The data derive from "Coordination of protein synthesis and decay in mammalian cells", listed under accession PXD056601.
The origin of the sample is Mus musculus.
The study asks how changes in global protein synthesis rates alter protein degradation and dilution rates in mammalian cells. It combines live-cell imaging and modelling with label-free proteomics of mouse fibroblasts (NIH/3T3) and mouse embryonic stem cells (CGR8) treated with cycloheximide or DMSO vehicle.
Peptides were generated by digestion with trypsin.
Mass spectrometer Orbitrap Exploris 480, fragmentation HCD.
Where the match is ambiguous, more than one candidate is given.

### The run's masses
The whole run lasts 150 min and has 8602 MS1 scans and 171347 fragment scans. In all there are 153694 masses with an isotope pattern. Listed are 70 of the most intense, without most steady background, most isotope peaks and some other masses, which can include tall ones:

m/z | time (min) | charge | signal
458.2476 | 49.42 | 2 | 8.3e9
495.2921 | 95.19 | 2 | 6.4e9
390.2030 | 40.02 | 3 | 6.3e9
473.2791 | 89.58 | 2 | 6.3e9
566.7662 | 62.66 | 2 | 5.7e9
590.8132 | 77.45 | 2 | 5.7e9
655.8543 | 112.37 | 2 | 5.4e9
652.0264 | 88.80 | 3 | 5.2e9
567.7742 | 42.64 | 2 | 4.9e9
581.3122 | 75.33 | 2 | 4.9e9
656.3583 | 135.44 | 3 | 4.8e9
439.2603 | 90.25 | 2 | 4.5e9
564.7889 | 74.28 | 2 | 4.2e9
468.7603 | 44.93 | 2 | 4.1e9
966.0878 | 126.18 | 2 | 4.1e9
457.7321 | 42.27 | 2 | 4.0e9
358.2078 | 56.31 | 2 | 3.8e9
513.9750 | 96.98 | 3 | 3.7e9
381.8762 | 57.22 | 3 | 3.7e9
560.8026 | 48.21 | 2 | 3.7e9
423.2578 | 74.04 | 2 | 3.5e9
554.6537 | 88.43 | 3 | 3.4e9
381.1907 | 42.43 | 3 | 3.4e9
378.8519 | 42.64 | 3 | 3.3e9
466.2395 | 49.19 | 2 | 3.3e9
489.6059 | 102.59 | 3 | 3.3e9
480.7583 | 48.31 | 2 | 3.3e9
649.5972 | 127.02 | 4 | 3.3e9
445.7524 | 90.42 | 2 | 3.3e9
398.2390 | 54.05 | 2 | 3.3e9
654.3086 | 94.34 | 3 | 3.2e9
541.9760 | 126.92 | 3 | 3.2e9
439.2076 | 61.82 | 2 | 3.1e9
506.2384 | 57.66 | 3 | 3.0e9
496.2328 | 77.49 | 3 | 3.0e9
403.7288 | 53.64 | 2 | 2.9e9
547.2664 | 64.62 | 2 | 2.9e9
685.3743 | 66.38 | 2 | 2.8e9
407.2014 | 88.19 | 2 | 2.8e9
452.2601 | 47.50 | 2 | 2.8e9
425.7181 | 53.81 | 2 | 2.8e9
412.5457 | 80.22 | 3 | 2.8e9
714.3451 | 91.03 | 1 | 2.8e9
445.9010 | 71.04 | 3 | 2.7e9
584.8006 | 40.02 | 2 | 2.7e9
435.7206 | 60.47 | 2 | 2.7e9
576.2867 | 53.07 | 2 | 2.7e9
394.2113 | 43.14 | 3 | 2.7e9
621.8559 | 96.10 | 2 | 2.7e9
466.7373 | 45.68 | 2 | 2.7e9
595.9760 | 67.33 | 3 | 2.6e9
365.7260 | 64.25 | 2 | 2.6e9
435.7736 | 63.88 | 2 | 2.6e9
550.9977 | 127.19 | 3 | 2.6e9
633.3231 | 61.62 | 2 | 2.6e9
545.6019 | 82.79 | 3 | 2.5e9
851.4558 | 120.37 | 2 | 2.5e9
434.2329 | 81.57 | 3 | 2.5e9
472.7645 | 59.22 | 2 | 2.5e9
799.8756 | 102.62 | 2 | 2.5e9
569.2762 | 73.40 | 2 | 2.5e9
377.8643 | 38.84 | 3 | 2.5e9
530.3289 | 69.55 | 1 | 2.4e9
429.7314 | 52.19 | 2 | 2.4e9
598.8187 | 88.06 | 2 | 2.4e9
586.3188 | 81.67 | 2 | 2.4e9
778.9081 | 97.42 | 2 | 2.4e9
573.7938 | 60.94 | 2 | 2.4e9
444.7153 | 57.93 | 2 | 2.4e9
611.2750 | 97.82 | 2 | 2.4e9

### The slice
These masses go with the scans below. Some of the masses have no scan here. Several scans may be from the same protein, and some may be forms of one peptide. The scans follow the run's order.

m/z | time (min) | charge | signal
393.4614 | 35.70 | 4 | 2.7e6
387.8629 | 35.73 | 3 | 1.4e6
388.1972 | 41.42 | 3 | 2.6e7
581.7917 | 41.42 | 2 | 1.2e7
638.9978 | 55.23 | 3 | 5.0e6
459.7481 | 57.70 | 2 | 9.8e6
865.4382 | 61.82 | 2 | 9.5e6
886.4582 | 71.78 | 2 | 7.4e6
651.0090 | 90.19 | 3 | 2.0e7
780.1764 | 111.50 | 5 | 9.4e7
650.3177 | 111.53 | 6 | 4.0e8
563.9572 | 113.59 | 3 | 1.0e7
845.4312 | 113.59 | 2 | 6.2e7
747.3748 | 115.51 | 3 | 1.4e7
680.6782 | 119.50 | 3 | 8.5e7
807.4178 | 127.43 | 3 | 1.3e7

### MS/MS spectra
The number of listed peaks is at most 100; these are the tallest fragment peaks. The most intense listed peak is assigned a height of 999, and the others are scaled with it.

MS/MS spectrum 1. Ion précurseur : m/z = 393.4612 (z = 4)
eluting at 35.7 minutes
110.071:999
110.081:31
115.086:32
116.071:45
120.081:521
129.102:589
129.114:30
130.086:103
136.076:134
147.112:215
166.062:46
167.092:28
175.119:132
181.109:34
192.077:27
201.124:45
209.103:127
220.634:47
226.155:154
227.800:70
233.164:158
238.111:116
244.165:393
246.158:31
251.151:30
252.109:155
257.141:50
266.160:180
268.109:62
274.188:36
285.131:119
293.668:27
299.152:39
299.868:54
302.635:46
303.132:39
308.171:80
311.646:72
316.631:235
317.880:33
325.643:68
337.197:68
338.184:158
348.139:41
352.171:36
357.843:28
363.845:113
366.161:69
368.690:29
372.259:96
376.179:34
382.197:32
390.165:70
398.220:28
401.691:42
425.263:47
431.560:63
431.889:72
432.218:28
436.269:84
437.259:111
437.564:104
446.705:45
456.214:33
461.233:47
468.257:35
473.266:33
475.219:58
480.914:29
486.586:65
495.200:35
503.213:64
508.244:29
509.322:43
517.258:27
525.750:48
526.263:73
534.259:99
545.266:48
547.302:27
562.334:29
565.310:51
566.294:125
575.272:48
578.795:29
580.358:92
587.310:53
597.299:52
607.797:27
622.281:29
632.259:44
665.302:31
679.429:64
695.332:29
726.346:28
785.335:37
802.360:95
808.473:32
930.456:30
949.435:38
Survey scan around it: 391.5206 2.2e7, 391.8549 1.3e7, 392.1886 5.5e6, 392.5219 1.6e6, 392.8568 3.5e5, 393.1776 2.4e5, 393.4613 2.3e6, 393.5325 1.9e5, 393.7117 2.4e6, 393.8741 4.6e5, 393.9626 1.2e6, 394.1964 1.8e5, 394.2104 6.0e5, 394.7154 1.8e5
Plausible peptides:
- LFHNNHEVAHKPK (high)
Source protein: Plasma membrane calcium-transporting ATPase 4 (Atp2b4, Q6Q477)
Labelled peaks: 110.071 (H immonium), 120.081 (F immonium), 129.102 (y1-H2O), 130.086 (y1-NH3), 147.112 (y1), 226.155 (y2-H2O), 233.164 (a2), 244.165 (y2), 308.171 (int VAH), 337.197 (int AHK), 372.259 (y3), 398.220 (b3), 436.269 (int VAHK), 437.564 (y11+++), 446.705 (b7++), 473.266 (y8++), 486.586 (y12+++), 503.213 (int HNNH), 509.322 (y4), 578.795 (y10-NH3++), 580.358 (y5), 587.310 (y10++), 679.429 (y6), 808.473 (y7)

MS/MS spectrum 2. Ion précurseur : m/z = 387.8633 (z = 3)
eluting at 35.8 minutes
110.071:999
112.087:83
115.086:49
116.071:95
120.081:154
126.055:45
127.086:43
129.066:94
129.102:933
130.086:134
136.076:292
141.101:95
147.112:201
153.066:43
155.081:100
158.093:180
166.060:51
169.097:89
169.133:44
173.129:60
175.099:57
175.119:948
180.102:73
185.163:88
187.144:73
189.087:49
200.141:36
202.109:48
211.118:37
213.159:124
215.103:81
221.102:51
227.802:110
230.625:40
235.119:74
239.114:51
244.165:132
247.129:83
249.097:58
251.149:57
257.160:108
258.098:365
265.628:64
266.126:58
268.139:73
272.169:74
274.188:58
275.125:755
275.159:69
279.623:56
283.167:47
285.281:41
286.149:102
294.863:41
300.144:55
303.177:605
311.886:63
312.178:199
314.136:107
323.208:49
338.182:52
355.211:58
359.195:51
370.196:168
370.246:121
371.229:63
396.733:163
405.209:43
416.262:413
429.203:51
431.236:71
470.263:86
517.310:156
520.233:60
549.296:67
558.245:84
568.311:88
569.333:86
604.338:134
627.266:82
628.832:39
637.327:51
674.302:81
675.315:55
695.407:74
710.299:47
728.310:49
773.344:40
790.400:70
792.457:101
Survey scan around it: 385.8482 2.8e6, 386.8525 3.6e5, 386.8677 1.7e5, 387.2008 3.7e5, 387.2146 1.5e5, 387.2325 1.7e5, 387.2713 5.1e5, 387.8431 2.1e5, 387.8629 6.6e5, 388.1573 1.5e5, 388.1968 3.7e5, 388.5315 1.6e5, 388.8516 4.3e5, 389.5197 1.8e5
Plausible peptides:
- HHPGESTLGAR (high)
Source protein: SMC5-SMC6 complex localization factor protein 2 (Slf2, Q6P9P0)
Labelled peaks: 110.071 (H immonium), 112.087 (R-NH3 immonium), 127.086 (int PG-CO), 129.066 (int GA), 155.081 (int PG), 158.093 (y1-NH3), 175.119 (y1), 189.087 (int ST), 215.103 (b4++), 235.119 (int HP), 247.129 (a2), 275.125 (b2), 279.623 (b5++), 286.149 (y3-NH3), 303.177 (y3), 314.136 (b6-H2O++), 359.195 (int STLG), 416.262 (y4), 429.203 (b4), 517.310 (y5), 558.245 (b5), 604.338 (y6), 627.266 (b6-H2O), 728.310 (b7-H2O), 790.400 (y8)

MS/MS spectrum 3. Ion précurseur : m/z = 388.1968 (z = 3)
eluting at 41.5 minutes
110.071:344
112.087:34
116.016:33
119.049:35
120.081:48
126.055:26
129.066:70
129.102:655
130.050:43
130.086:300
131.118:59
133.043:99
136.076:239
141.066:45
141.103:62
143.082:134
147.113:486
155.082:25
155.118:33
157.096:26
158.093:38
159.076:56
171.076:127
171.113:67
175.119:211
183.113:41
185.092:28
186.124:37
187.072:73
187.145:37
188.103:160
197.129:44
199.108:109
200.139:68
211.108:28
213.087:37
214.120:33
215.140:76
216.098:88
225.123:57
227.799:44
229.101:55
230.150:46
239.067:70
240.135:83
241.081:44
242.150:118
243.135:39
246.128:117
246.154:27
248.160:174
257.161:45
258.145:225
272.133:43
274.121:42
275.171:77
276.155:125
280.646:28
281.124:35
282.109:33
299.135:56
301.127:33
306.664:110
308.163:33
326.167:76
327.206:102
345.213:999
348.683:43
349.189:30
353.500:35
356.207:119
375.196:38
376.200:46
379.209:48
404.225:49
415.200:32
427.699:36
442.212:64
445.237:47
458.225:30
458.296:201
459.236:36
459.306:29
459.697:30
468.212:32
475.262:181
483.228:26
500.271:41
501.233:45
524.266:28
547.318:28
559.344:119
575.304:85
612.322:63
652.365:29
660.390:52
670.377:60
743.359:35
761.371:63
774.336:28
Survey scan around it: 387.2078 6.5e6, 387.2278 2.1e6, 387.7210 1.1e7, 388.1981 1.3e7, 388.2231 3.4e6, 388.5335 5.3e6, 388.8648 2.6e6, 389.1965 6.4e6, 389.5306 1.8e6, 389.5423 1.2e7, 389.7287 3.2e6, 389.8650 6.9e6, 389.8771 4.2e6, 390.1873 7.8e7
Plausible peptides:
- C(cam)LKGEGEIEK (high)
Source protein: Early endosome antigen 1 (Eea1, Q8BL66)
Labelled peaks: 129.102 (y1-H2O), 130.086 (y1-NH3), 133.043 (a1), 147.113 (y1), 246.128 (a2), 258.145 (y2-H2O), 274.121 (b2), 276.155 (y2), 442.212 (b4-NH3), 445.237 (y8++), 459.236 (b4), 500.271 (y4-H2O), 575.304 (y5), 743.359 (y7-H2O), 761.371 (y7), 774.336 (b7)

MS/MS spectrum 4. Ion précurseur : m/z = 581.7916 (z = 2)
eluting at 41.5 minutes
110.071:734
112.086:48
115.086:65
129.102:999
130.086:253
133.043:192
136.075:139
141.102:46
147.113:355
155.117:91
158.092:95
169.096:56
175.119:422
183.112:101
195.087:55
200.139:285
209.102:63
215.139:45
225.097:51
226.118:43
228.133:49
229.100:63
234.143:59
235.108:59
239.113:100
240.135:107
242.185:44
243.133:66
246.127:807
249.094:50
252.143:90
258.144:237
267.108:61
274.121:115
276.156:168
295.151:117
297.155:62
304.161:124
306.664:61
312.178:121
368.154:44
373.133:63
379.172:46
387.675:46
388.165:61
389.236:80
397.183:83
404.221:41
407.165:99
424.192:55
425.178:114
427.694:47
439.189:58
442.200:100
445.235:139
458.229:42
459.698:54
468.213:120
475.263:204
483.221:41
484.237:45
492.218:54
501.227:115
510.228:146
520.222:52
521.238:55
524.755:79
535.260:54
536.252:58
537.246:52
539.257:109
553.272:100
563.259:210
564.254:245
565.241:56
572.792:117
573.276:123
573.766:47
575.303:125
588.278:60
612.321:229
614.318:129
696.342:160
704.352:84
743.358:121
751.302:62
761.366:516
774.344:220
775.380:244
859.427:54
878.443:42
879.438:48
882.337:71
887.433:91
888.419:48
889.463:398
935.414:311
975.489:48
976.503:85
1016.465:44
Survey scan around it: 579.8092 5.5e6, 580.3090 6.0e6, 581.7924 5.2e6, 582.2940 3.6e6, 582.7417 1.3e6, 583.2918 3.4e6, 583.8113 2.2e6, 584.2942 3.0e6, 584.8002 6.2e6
The same neutral mass as scan 3, at another charge and at about the same time. Recurring here: that scan's b2, b7, y1, y2, y5, y7 and y8++.
Plausible peptides:
- C(cam)LKGEGEIEK (high)
Source protein: Early endosome antigen 1 (Eea1, Q8BL66)
Labelled peaks: 129.102 (y1-H2O), 130.086 (y1-NH3), 133.043 (a1), 147.113 (y1), 246.127 (a2), 258.144 (y2-H2O), 274.121 (b2), 276.156 (y2), 373.133 (int GEGE), 387.675 (b7++), 389.236 (y3), 445.235 (y8++), 572.792 (prec-H2O++), 573.276 (prec-NH3++), 575.303 (y5), 588.278 (b5), 704.352 (y6), 743.358 (y7-H2O), 761.366 (y7), 774.344 (b7), 859.427 (a8), 887.433 (b8), 889.463 (y8), 1016.465 (b9)

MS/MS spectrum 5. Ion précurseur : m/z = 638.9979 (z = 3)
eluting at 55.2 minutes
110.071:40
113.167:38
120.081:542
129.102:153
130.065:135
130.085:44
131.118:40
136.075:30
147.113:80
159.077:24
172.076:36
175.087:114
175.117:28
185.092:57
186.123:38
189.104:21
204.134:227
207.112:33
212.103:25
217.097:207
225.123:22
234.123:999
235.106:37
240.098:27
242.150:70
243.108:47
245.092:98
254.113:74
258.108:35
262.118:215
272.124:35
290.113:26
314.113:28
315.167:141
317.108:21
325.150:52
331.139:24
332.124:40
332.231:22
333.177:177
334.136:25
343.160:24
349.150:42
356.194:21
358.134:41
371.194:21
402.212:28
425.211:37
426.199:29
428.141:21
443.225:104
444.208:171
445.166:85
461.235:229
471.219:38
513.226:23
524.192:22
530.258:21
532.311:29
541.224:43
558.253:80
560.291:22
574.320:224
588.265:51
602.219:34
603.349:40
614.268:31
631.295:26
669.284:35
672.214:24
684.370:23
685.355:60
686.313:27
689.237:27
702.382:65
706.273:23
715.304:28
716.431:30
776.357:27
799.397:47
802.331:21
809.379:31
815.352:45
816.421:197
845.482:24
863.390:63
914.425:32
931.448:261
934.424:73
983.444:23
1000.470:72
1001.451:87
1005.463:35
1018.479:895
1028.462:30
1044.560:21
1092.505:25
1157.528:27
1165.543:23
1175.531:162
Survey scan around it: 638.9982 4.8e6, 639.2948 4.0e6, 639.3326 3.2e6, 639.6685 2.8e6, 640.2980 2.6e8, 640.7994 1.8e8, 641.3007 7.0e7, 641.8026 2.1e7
Plausible peptides:
- LQQQSSQAAQELAAEKGK (fairly high)
Source protein: Early endosome antigen 1 (Eea1, Q8BL66)
Labelled peaks: 129.102 (y1-H2O), 130.085 (y1-NH3), 147.113 (y1), 186.123 (y2-H2O), 204.134 (y2), 225.123 (b2-NH3), 242.150 (b2), 332.231 (y3), 532.311 (y5), 603.349 (y6), 716.431 (y7), 845.482 (y8), 1044.560 (y10)

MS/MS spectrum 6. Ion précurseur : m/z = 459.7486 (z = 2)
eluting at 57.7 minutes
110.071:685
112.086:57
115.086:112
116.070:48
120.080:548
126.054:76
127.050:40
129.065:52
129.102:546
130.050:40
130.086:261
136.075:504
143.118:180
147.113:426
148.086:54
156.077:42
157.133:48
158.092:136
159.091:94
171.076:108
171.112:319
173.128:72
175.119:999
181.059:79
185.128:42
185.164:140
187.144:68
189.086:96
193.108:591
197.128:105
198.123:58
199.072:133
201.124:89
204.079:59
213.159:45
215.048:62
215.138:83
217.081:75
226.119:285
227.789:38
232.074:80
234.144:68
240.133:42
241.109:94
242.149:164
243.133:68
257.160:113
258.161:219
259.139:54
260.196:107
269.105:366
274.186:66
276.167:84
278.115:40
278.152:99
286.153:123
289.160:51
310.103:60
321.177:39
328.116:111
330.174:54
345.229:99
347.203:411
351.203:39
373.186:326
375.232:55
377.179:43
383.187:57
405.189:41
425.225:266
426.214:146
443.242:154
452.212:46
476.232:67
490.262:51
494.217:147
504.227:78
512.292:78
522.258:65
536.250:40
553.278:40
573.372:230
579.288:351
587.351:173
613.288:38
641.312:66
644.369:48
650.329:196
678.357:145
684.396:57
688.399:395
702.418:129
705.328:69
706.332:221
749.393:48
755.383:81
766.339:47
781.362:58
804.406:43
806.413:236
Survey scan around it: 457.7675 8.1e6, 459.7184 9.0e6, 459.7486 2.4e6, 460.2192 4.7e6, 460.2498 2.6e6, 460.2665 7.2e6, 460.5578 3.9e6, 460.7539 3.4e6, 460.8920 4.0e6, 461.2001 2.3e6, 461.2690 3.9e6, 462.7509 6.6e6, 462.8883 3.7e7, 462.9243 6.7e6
Plausible peptides:
- ESELLATR (fairly high)
Source protein: Early endosome antigen 1 (Eea1, Q8BL66)
Labelled peaks: 112.086 (R-NH3 immonium), 158.092 (y1-NH3), 175.119 (y1), 189.086 (a2), 199.072 (b2-H2O), 217.081 (b2), 259.139 (y2-NH3), 276.167 (y2), 328.116 (b3-H2O), 330.174 (y3-NH3), 347.203 (y3), 573.372 (y5), 684.396 (y6-H2O), 702.418 (y6)

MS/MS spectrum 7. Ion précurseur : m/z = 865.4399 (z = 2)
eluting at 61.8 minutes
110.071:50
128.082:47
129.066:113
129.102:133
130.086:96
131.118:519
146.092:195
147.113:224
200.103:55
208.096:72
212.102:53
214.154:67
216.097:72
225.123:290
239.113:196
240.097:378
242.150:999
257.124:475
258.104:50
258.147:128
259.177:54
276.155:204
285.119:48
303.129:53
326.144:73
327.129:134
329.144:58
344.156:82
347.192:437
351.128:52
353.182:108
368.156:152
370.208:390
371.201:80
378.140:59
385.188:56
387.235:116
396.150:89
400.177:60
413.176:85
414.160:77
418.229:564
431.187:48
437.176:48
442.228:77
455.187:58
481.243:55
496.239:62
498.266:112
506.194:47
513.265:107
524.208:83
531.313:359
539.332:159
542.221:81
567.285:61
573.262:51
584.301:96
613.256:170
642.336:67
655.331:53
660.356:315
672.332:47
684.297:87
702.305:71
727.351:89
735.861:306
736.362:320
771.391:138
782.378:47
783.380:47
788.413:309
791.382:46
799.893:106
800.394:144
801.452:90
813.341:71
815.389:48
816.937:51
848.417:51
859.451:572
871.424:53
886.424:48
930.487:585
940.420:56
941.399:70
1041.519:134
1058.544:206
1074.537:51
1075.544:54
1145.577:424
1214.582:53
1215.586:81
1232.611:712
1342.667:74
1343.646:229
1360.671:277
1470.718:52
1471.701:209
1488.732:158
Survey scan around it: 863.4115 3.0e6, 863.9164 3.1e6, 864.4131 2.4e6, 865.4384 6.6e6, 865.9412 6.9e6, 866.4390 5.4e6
Compared with scan 5, this peptide measures about 185.11 Da lighter. The peaks in common include that scan's b2 and y1. Shifted by that mass: that scan's y7 to 531.313 (y5 here), y10 to 859.451 (y8 here).
Plausible peptides:
- LQQQSSQAAQELAAEK (high)
Source protein: Early endosome antigen 1 (Eea1, Q8BL66)
Labelled peaks: 129.102 (y1-H2O), 130.086 (y1-NH3), 147.113 (y1), 200.103 (int QA), 214.154 (a2), 216.097 (int QS), 225.123 (b2-NH3), 242.150 (b2), 257.124 (int QQ), 258.147 (y2-H2O), 276.155 (y2), 285.119 (int QSS-H2O), 303.129 (int QSS), 326.144 (int QQS-H2O), 329.144 (int AQE), 344.156 (int QQS), 347.192 (y3), 353.182 (b3-NH3), 370.208 (b3), 418.229 (y4), 431.187 (int QQSS), 442.228 (int AQEL), 481.243 (b4-NH3), 498.266 (b4), 531.313 (y5), 567.285 (b5-H2O), 660.356 (y6), 672.332 (b6), 735.861 (y14-H2O++), 736.362 (y14-H2O++ 13C), 771.391 (y7-NH3), 782.378 (b7-H2O), 783.380 (b7-H2O 13C), 788.413 (y7), 799.893 (y15-H2O++), 800.394 (b7), 859.451 (y8), 871.424 (b8), 930.487 (y9), 1041.519 (y10-NH3), 1058.544 (y10), 1145.577 (y11), 1215.586 (y12-NH3), 1232.611 (y12), 1342.667 (y13-H2O), 1343.646 (y13-NH3), 1360.671 (y13), 1470.718 (y14-H2O), 1471.701 (y14-NH3), 1488.732 (y14)

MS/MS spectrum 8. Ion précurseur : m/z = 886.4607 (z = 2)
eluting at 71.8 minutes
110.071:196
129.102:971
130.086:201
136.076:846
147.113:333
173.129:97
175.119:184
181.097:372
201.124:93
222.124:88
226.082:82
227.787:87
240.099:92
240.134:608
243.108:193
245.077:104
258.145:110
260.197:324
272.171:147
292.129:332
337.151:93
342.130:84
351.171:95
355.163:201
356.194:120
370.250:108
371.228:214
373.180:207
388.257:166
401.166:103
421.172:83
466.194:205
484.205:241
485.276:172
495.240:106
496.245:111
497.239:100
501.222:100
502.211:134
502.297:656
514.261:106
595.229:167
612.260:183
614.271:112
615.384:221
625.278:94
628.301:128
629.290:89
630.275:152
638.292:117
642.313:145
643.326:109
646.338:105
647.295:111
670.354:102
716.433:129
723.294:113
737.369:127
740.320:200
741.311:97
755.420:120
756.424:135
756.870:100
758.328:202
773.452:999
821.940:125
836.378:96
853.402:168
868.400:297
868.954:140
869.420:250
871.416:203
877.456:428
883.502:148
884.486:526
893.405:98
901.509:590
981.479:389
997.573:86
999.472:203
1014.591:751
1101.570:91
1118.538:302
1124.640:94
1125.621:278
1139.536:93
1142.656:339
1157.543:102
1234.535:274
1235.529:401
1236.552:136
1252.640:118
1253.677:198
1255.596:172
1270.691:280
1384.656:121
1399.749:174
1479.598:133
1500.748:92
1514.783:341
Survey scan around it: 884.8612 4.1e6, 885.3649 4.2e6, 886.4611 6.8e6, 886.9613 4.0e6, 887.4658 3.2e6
Plausible peptides:
- EKDEQQLQGTINQLK (high)
Source protein: Early endosome antigen 1 (Eea1, Q8BL66)
Labelled peaks: 129.102 (y1-H2O), 130.086 (y1-NH3), 147.113 (y1), 240.134 (b2-H2O), 243.108 (int NQ), 245.077 (int DE), 258.145 (b2), 260.197 (y2), 355.163 (b3-H2O), 356.194 (int INQ), 371.228 (y3-NH3), 388.257 (y3), 484.205 (b4-H2O), 485.276 (y4-NH3), 502.211 (b4), 502.297 (y4), 612.260 (b5-H2O), 615.384 (y5), 630.275 (b5), 716.433 (y6), 740.320 (b6-H2O), 741.311 (b6-NH3), 756.424 (y7-NH3), 756.870 (b13++), 758.328 (b6), 773.452 (y7), 821.940 (y14++), 853.402 (b7-H2O), 871.416 (b7), 877.456 (prec-H2O++), 883.502 (y8-H2O), 884.486 (y8-NH3), 901.509 (y8), 997.573 (y9-NH3), 999.472 (b8), 1014.591 (y9), 1124.640 (y10-H2O), 1125.621 (y10-NH3), 1139.536 (b10-H2O), 1142.656 (y10), 1157.543 (b10), 1253.677 (y11-NH3), 1384.656 (b12), 1399.749 (y12), 1514.783 (y13)

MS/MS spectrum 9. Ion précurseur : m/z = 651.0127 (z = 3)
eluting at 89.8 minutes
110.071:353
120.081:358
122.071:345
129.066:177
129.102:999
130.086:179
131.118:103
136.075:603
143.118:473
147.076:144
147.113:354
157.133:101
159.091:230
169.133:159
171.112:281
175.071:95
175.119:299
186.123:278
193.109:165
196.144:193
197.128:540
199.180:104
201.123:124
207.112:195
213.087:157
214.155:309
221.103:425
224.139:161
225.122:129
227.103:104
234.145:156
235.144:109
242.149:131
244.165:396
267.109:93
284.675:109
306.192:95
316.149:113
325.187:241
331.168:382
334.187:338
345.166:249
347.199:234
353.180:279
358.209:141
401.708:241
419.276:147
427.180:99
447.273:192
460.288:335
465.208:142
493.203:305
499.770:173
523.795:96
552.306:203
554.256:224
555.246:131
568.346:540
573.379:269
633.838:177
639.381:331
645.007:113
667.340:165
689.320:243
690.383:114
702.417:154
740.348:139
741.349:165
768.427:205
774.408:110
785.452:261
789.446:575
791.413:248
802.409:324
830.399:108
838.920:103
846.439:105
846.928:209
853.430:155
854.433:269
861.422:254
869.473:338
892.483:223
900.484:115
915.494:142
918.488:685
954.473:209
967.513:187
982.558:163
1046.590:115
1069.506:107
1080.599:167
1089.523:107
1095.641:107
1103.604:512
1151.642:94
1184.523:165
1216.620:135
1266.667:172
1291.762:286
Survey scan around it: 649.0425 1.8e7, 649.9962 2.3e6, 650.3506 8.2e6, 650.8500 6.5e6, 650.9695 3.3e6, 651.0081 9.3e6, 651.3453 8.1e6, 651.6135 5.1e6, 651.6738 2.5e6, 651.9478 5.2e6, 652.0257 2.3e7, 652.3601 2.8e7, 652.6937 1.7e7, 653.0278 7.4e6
Plausible peptides:
- QLQSDLYGKESELLATR (fairly high)
Source protein: Early endosome antigen 1 (Eea1, Q8BL66)
Labelled peaks: 136.075 (Y immonium), 175.119 (y1), 214.155 (a2), 224.139 (b2-H2O), 225.122 (b2-NH3), 242.149 (b2), 316.149 (int SDL), 353.180 (b3-NH3), 460.288 (y4), 523.795 (y9++), 552.306 (y10++), 554.256 (b5-H2O), 555.246 (b5-NH3), 633.838 (y11++), 645.007 (prec-H2O+++), 667.340 (b6-H2O), 690.383 (y12++), 702.417 (y6), 789.446 (y7), 791.413 (y14++), 830.399 (b7-H2O), 846.439 (y15-H2O++), 846.928 (y15-NH3++), 900.484 (y8-H2O), 918.488 (y8), 1046.590 (y9), 1103.604 (y10), 1266.667 (y11)

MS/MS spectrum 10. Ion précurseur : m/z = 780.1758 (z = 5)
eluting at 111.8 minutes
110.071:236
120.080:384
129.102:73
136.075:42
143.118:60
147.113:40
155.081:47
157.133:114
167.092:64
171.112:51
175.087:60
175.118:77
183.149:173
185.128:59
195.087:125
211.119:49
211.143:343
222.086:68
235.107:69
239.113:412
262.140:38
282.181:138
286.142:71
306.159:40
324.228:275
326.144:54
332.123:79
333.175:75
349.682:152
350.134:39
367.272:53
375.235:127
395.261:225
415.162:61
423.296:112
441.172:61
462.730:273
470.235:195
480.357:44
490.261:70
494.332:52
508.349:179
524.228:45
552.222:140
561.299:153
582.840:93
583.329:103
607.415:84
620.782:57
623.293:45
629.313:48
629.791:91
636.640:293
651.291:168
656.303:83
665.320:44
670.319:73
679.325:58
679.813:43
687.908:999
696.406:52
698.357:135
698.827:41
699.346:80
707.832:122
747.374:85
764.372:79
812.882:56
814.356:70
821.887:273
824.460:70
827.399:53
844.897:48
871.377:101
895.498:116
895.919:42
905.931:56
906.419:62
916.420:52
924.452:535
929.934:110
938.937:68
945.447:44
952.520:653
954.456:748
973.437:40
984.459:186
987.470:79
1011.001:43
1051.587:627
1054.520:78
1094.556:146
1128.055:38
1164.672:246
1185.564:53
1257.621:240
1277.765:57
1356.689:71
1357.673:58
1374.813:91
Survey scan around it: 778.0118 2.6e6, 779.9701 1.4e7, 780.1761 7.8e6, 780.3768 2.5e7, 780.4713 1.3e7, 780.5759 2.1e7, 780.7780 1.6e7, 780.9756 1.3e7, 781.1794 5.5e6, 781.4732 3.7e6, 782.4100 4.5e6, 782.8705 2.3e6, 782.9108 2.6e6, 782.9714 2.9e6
Plausible peptides:
- THSDSKPYGPTSVGLDFSLPGMEHVYGIPEHADSLR (high)
Source protein: Neutral alpha-glucosidase AB (Ganab, Q8BHN3)
Labelled peaks: 110.071 (H immonium), 120.080 (F immonium), 136.075 (Y immonium), 143.118 (int GL-CO), 155.081 (int GP), 171.112 (int GL), 175.118 (y1), 183.149 (int LP-CO), 211.119 (a2), 211.143 (int LP), 235.107 (int FS), 239.113 (b2), 286.142 (int PTS), 326.144 (b3), 332.123 (int DFS-H2O), 349.682 (y6++), 350.134 (int DFS), 375.235 (y3), 415.162 (int PGME), 441.172 (b4), 462.730 (y8++), 490.261 (y4), 552.222 (int PGMEH), 561.299 (y5), 620.782 (b12-H2O++), 629.313 (y11++), 629.791 (b12++), 636.640 (y17+++), 651.291 (int PGMEHV), 656.303 (b6), 670.319 (b13-H2O++), 679.325 (b13++), 698.357 (y6), 698.827 (b14-H2O++), 707.832 (b14++), 747.374 (y13++), 764.372 (b15++), 812.882 (b16-H2O++), 821.887 (b16++), 827.399 (y7), 905.931 (y16++), 916.420 (b8), 924.452 (y8), 929.934 (b18-H2O++), 938.937 (b18++), 945.447 (y17-H2O++), 954.456 (y17++), 973.437 (b9), 1011.001 (y18++), 1054.520 (y19++), 1094.556 (y10), 1128.055 (y20++), 1185.564 (y21++), 1257.621 (y11), 1356.689 (y12)

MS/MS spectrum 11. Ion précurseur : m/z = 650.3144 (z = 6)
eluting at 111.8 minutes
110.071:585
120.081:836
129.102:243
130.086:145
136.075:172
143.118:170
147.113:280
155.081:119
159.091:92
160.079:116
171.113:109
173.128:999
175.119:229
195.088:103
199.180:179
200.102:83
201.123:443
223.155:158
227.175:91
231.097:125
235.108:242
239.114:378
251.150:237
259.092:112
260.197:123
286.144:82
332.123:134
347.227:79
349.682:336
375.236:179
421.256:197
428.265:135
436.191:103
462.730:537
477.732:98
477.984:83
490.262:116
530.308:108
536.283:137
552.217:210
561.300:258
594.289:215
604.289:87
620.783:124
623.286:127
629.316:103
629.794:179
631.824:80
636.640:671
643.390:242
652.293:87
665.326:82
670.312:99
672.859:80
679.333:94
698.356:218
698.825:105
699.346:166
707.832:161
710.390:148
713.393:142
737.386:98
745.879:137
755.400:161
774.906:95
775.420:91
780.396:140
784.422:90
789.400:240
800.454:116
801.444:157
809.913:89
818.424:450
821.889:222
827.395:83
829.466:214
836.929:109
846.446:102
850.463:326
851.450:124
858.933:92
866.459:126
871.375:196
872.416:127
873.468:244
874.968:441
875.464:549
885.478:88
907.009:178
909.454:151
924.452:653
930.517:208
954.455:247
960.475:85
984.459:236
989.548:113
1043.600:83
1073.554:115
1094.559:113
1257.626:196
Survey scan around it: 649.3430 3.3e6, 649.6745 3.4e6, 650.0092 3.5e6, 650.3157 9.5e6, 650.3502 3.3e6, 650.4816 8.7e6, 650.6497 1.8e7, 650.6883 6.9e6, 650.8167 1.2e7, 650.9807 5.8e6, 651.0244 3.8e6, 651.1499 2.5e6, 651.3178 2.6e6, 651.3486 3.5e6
The same neutral mass as scan 10, in a different charge state and at about the same time. The peaks in common include scan 10's y7, y8, y8++, y10, y11, y11++, y17++ and y17+++.
Plausible peptides:
- THSDSKPYGPTSVGLDFSLPGMEHVYGIPEHADSLR (fairly high)
Source protein: Neutral alpha-glucosidase AB (Ganab, Q8BHN3)
Labelled peaks: 110.071 (H immonium), 120.081 (F immonium), 136.075 (Y immonium), 175.119 (y1), 239.114 (b2), 349.682 (y6++), 375.236 (y3), 462.730 (y8++), 490.262 (y4), 561.300 (y5), 604.289 (y16+++), 620.783 (b12-H2O++), 629.316 (y11++), 629.794 (b12++), 636.640 (y17+++), 670.312 (b13-H2O++), 698.356 (y6), 698.825 (b14-H2O++), 707.832 (b14++), 821.889 (b16++), 827.395 (y7), 909.454 (y25+++), 924.452 (y8), 954.455 (y17++), 1094.559 (y10), 1257.626 (y11)

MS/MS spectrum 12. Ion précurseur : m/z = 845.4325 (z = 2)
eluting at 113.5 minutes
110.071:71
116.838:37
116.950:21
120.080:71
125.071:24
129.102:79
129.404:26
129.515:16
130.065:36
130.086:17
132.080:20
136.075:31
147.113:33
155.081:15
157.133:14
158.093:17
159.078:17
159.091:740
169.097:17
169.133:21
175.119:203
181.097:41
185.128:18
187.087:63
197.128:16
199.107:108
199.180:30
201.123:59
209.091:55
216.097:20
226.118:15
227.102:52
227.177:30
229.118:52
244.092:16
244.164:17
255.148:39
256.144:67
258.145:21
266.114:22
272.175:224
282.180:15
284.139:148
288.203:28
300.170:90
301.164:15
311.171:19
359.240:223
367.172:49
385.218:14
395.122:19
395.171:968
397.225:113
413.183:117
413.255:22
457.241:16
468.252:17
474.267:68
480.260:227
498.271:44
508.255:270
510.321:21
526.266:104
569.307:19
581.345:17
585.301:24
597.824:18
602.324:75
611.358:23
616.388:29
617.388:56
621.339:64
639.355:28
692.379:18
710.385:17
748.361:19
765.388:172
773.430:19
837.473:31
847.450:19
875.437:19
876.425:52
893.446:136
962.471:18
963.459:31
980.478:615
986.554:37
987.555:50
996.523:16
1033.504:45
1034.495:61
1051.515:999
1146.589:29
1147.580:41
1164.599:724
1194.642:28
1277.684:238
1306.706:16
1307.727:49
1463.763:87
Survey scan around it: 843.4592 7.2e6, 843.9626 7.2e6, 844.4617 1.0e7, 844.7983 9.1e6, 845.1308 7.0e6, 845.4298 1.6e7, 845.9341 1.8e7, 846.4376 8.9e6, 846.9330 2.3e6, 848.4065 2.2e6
Plausible peptides:
- EPWLLASQYQDAIR (high)
Source protein: Neutral alpha-glucosidase AB (Ganab, Q8BHN3)
Labelled peaks: 136.075 (Y immonium), 157.133 (int LA-CO), 158.093 (y1-NH3), 159.078 (int AS), 159.091 (W immonium), 175.119 (y1), 185.128 (int LA), 199.107 (a2), 199.180 (int LL-CO), 209.091 (b2-H2O), 216.097 (int SQ), 227.102 (b2), 227.177 (int LL), 244.092 (int QD), 256.144 (int PW-CO), 272.175 (int WL-CO), 284.139 (int PW), 288.203 (y2), 300.170 (int WL), 359.240 (y3), 395.171 (b3-H2O), 397.225 (int PWL), 413.183 (b3), 413.255 (int WLL), 457.241 (y4-NH3), 474.267 (y4), 498.271 (a4), 508.255 (b4-H2O), 526.266 (b4), 581.345 (int PWLLA), 585.301 (y5-NH3), 602.324 (y5), 611.358 (a5), 621.339 (b5-H2O), 639.355 (b5), 692.379 (b6-H2O), 710.385 (b6), 748.361 (y6-NH3), 765.388 (y6), 875.437 (y7-H2O), 876.425 (y7-NH3), 893.446 (y7), 962.471 (y8-H2O), 963.459 (y8-NH3), 980.478 (y8), 1033.504 (y9-H2O), 1034.495 (y9-NH3), 1051.515 (y9), 1146.589 (y10-H2O), 1147.580 (y10-NH3), 1164.599 (y10), 1277.684 (y11), 1463.763 (y12)

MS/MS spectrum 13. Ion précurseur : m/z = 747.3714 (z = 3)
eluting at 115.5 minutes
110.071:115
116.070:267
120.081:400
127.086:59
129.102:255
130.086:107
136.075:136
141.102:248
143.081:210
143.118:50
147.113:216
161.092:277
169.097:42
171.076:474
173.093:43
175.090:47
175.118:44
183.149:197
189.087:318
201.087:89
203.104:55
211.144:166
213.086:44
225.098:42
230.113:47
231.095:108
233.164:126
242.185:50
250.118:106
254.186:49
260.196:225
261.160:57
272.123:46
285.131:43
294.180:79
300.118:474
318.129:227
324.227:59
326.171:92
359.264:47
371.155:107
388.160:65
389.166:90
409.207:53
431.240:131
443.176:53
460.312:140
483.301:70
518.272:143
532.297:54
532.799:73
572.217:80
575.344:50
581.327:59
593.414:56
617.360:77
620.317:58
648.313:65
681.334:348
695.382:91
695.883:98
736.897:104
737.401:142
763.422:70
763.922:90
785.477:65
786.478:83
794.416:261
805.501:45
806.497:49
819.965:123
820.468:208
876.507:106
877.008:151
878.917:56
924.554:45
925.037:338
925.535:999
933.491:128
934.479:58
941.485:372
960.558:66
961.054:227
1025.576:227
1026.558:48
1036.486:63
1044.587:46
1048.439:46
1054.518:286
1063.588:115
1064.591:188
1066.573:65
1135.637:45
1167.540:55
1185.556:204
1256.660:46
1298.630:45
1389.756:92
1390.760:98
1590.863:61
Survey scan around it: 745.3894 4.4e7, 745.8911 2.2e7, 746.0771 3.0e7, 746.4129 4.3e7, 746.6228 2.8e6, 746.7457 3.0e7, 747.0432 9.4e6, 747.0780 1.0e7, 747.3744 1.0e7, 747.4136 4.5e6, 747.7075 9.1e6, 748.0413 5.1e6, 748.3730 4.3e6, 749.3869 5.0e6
Plausible peptides: no confident match
Part of the spectrum fits: STEAPLIIRPDSGNPLDTVLK [z=3] - 147.113 (y1), 189.087 (b2), 260.196 (y2), 318.129 (b3), 359.264 (y3), 389.166 (b4), 460.312 (y4), 575.344 (y5), 785.477 (y7)

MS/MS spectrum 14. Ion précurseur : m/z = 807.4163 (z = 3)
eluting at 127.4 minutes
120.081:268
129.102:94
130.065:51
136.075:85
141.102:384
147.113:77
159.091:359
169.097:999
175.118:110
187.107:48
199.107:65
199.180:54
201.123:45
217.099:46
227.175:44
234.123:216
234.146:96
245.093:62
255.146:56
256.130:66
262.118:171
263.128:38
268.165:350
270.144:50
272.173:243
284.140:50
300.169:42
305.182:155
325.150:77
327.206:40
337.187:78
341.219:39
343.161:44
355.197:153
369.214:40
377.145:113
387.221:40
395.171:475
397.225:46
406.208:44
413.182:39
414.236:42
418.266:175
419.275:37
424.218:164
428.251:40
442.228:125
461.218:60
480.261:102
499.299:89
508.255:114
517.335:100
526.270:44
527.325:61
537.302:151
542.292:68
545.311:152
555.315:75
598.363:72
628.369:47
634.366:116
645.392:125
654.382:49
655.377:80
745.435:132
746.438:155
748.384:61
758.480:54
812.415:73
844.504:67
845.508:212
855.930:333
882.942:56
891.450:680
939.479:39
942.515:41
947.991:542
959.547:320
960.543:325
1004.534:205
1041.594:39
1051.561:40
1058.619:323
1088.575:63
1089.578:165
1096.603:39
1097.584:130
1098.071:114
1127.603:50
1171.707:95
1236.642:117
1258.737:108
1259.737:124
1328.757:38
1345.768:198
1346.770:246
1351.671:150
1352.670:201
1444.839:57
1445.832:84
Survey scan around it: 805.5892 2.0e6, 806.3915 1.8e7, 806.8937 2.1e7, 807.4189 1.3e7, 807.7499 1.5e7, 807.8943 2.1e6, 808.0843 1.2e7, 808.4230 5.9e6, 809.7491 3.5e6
Against scan 12, this peptide measures about 730.38 Da heavier. Shared peaks include scan 12's b3, b4 and y1.
Plausible peptides:
- EPWLLASQYQDAIRDALFQR (high)
Source protein: Neutral alpha-glucosidase AB (Ganab, Q8BHN3)
Labelled peaks: 120.081 (F immonium), 136.075 (Y immonium), 159.091 (W immonium), 175.118 (y1), 199.107 (a2), 395.171 (b3-H2O), 397.225 (int PWL), 413.182 (b3), 508.255 (b4-H2O), 526.270 (b4), 545.311 (y9++), 634.366 (y5), 748.384 (y12++), 812.415 (y13++), 855.930 (y14++), 882.942 (y15-NH3++), 891.450 (y15++), 939.479 (y16-NH3++), 947.991 (y16++), 1004.534 (y17++), 1088.575 (y18-H2O++)
Probable co-eluting peptide: NFDFEDVFVNIPR [z=2] - 262.118 (b2), 272.173 (y2), 377.145 (b3), 499.299 (y4), 598.363 (y5), 745.435 (y6), 844.504 (y7)

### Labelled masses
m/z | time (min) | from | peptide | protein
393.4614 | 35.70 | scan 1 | LFHNNHEVAHKPK | Atp2b4
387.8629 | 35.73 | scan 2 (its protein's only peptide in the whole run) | HHPGESTLGAR | Slf2 (rests on one peptide)
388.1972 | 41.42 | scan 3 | C(cam)LKGEGEIEK | Eea1
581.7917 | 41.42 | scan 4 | C(cam)LKGEGEIEK | Eea1
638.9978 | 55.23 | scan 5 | LQQQSSQAAQELAAEKGK | Eea1
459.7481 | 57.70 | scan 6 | ESELLATR | Eea1
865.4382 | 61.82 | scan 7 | LQQQSSQAAQELAAEK | Eea1
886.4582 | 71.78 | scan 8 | EKDEQQLQGTINQLK | Eea1
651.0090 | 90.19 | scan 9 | QLQSDLYGKESELLATR | Eea1
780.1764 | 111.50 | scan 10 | THSDSKPYGPTSVGLDFSLPGMEHVYGIPEHADSLR | Ganab
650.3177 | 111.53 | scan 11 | THSDSKPYGPTSVGLDFSLPGMEHVYGIPEHADSLR | Ganab
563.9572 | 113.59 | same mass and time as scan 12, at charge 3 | EPWLLASQYQDAIR | Ganab
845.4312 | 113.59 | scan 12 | EPWLLASQYQDAIR | Ganab
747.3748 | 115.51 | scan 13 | no label | -
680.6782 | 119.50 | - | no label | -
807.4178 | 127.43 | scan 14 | EPWLLASQYQDAIRDALFQR | Ganab

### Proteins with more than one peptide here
- Scans 3, 4, 5, 6, 7, 8 and 9: 6 peptides of Early endosome antigen 1 (Eea1, Q8BL66). These scans cover residues 951-965, 996-1013, 1030-1046 and 1299-1308 of its 1411 residues.
- Scans 10, 11, 12 and 14: 3 peptides of Neutral alpha-glucosidase AB (Ganab, Q8BHN3). These scans cover residues 232-267 and 685-704 of its 944 residues.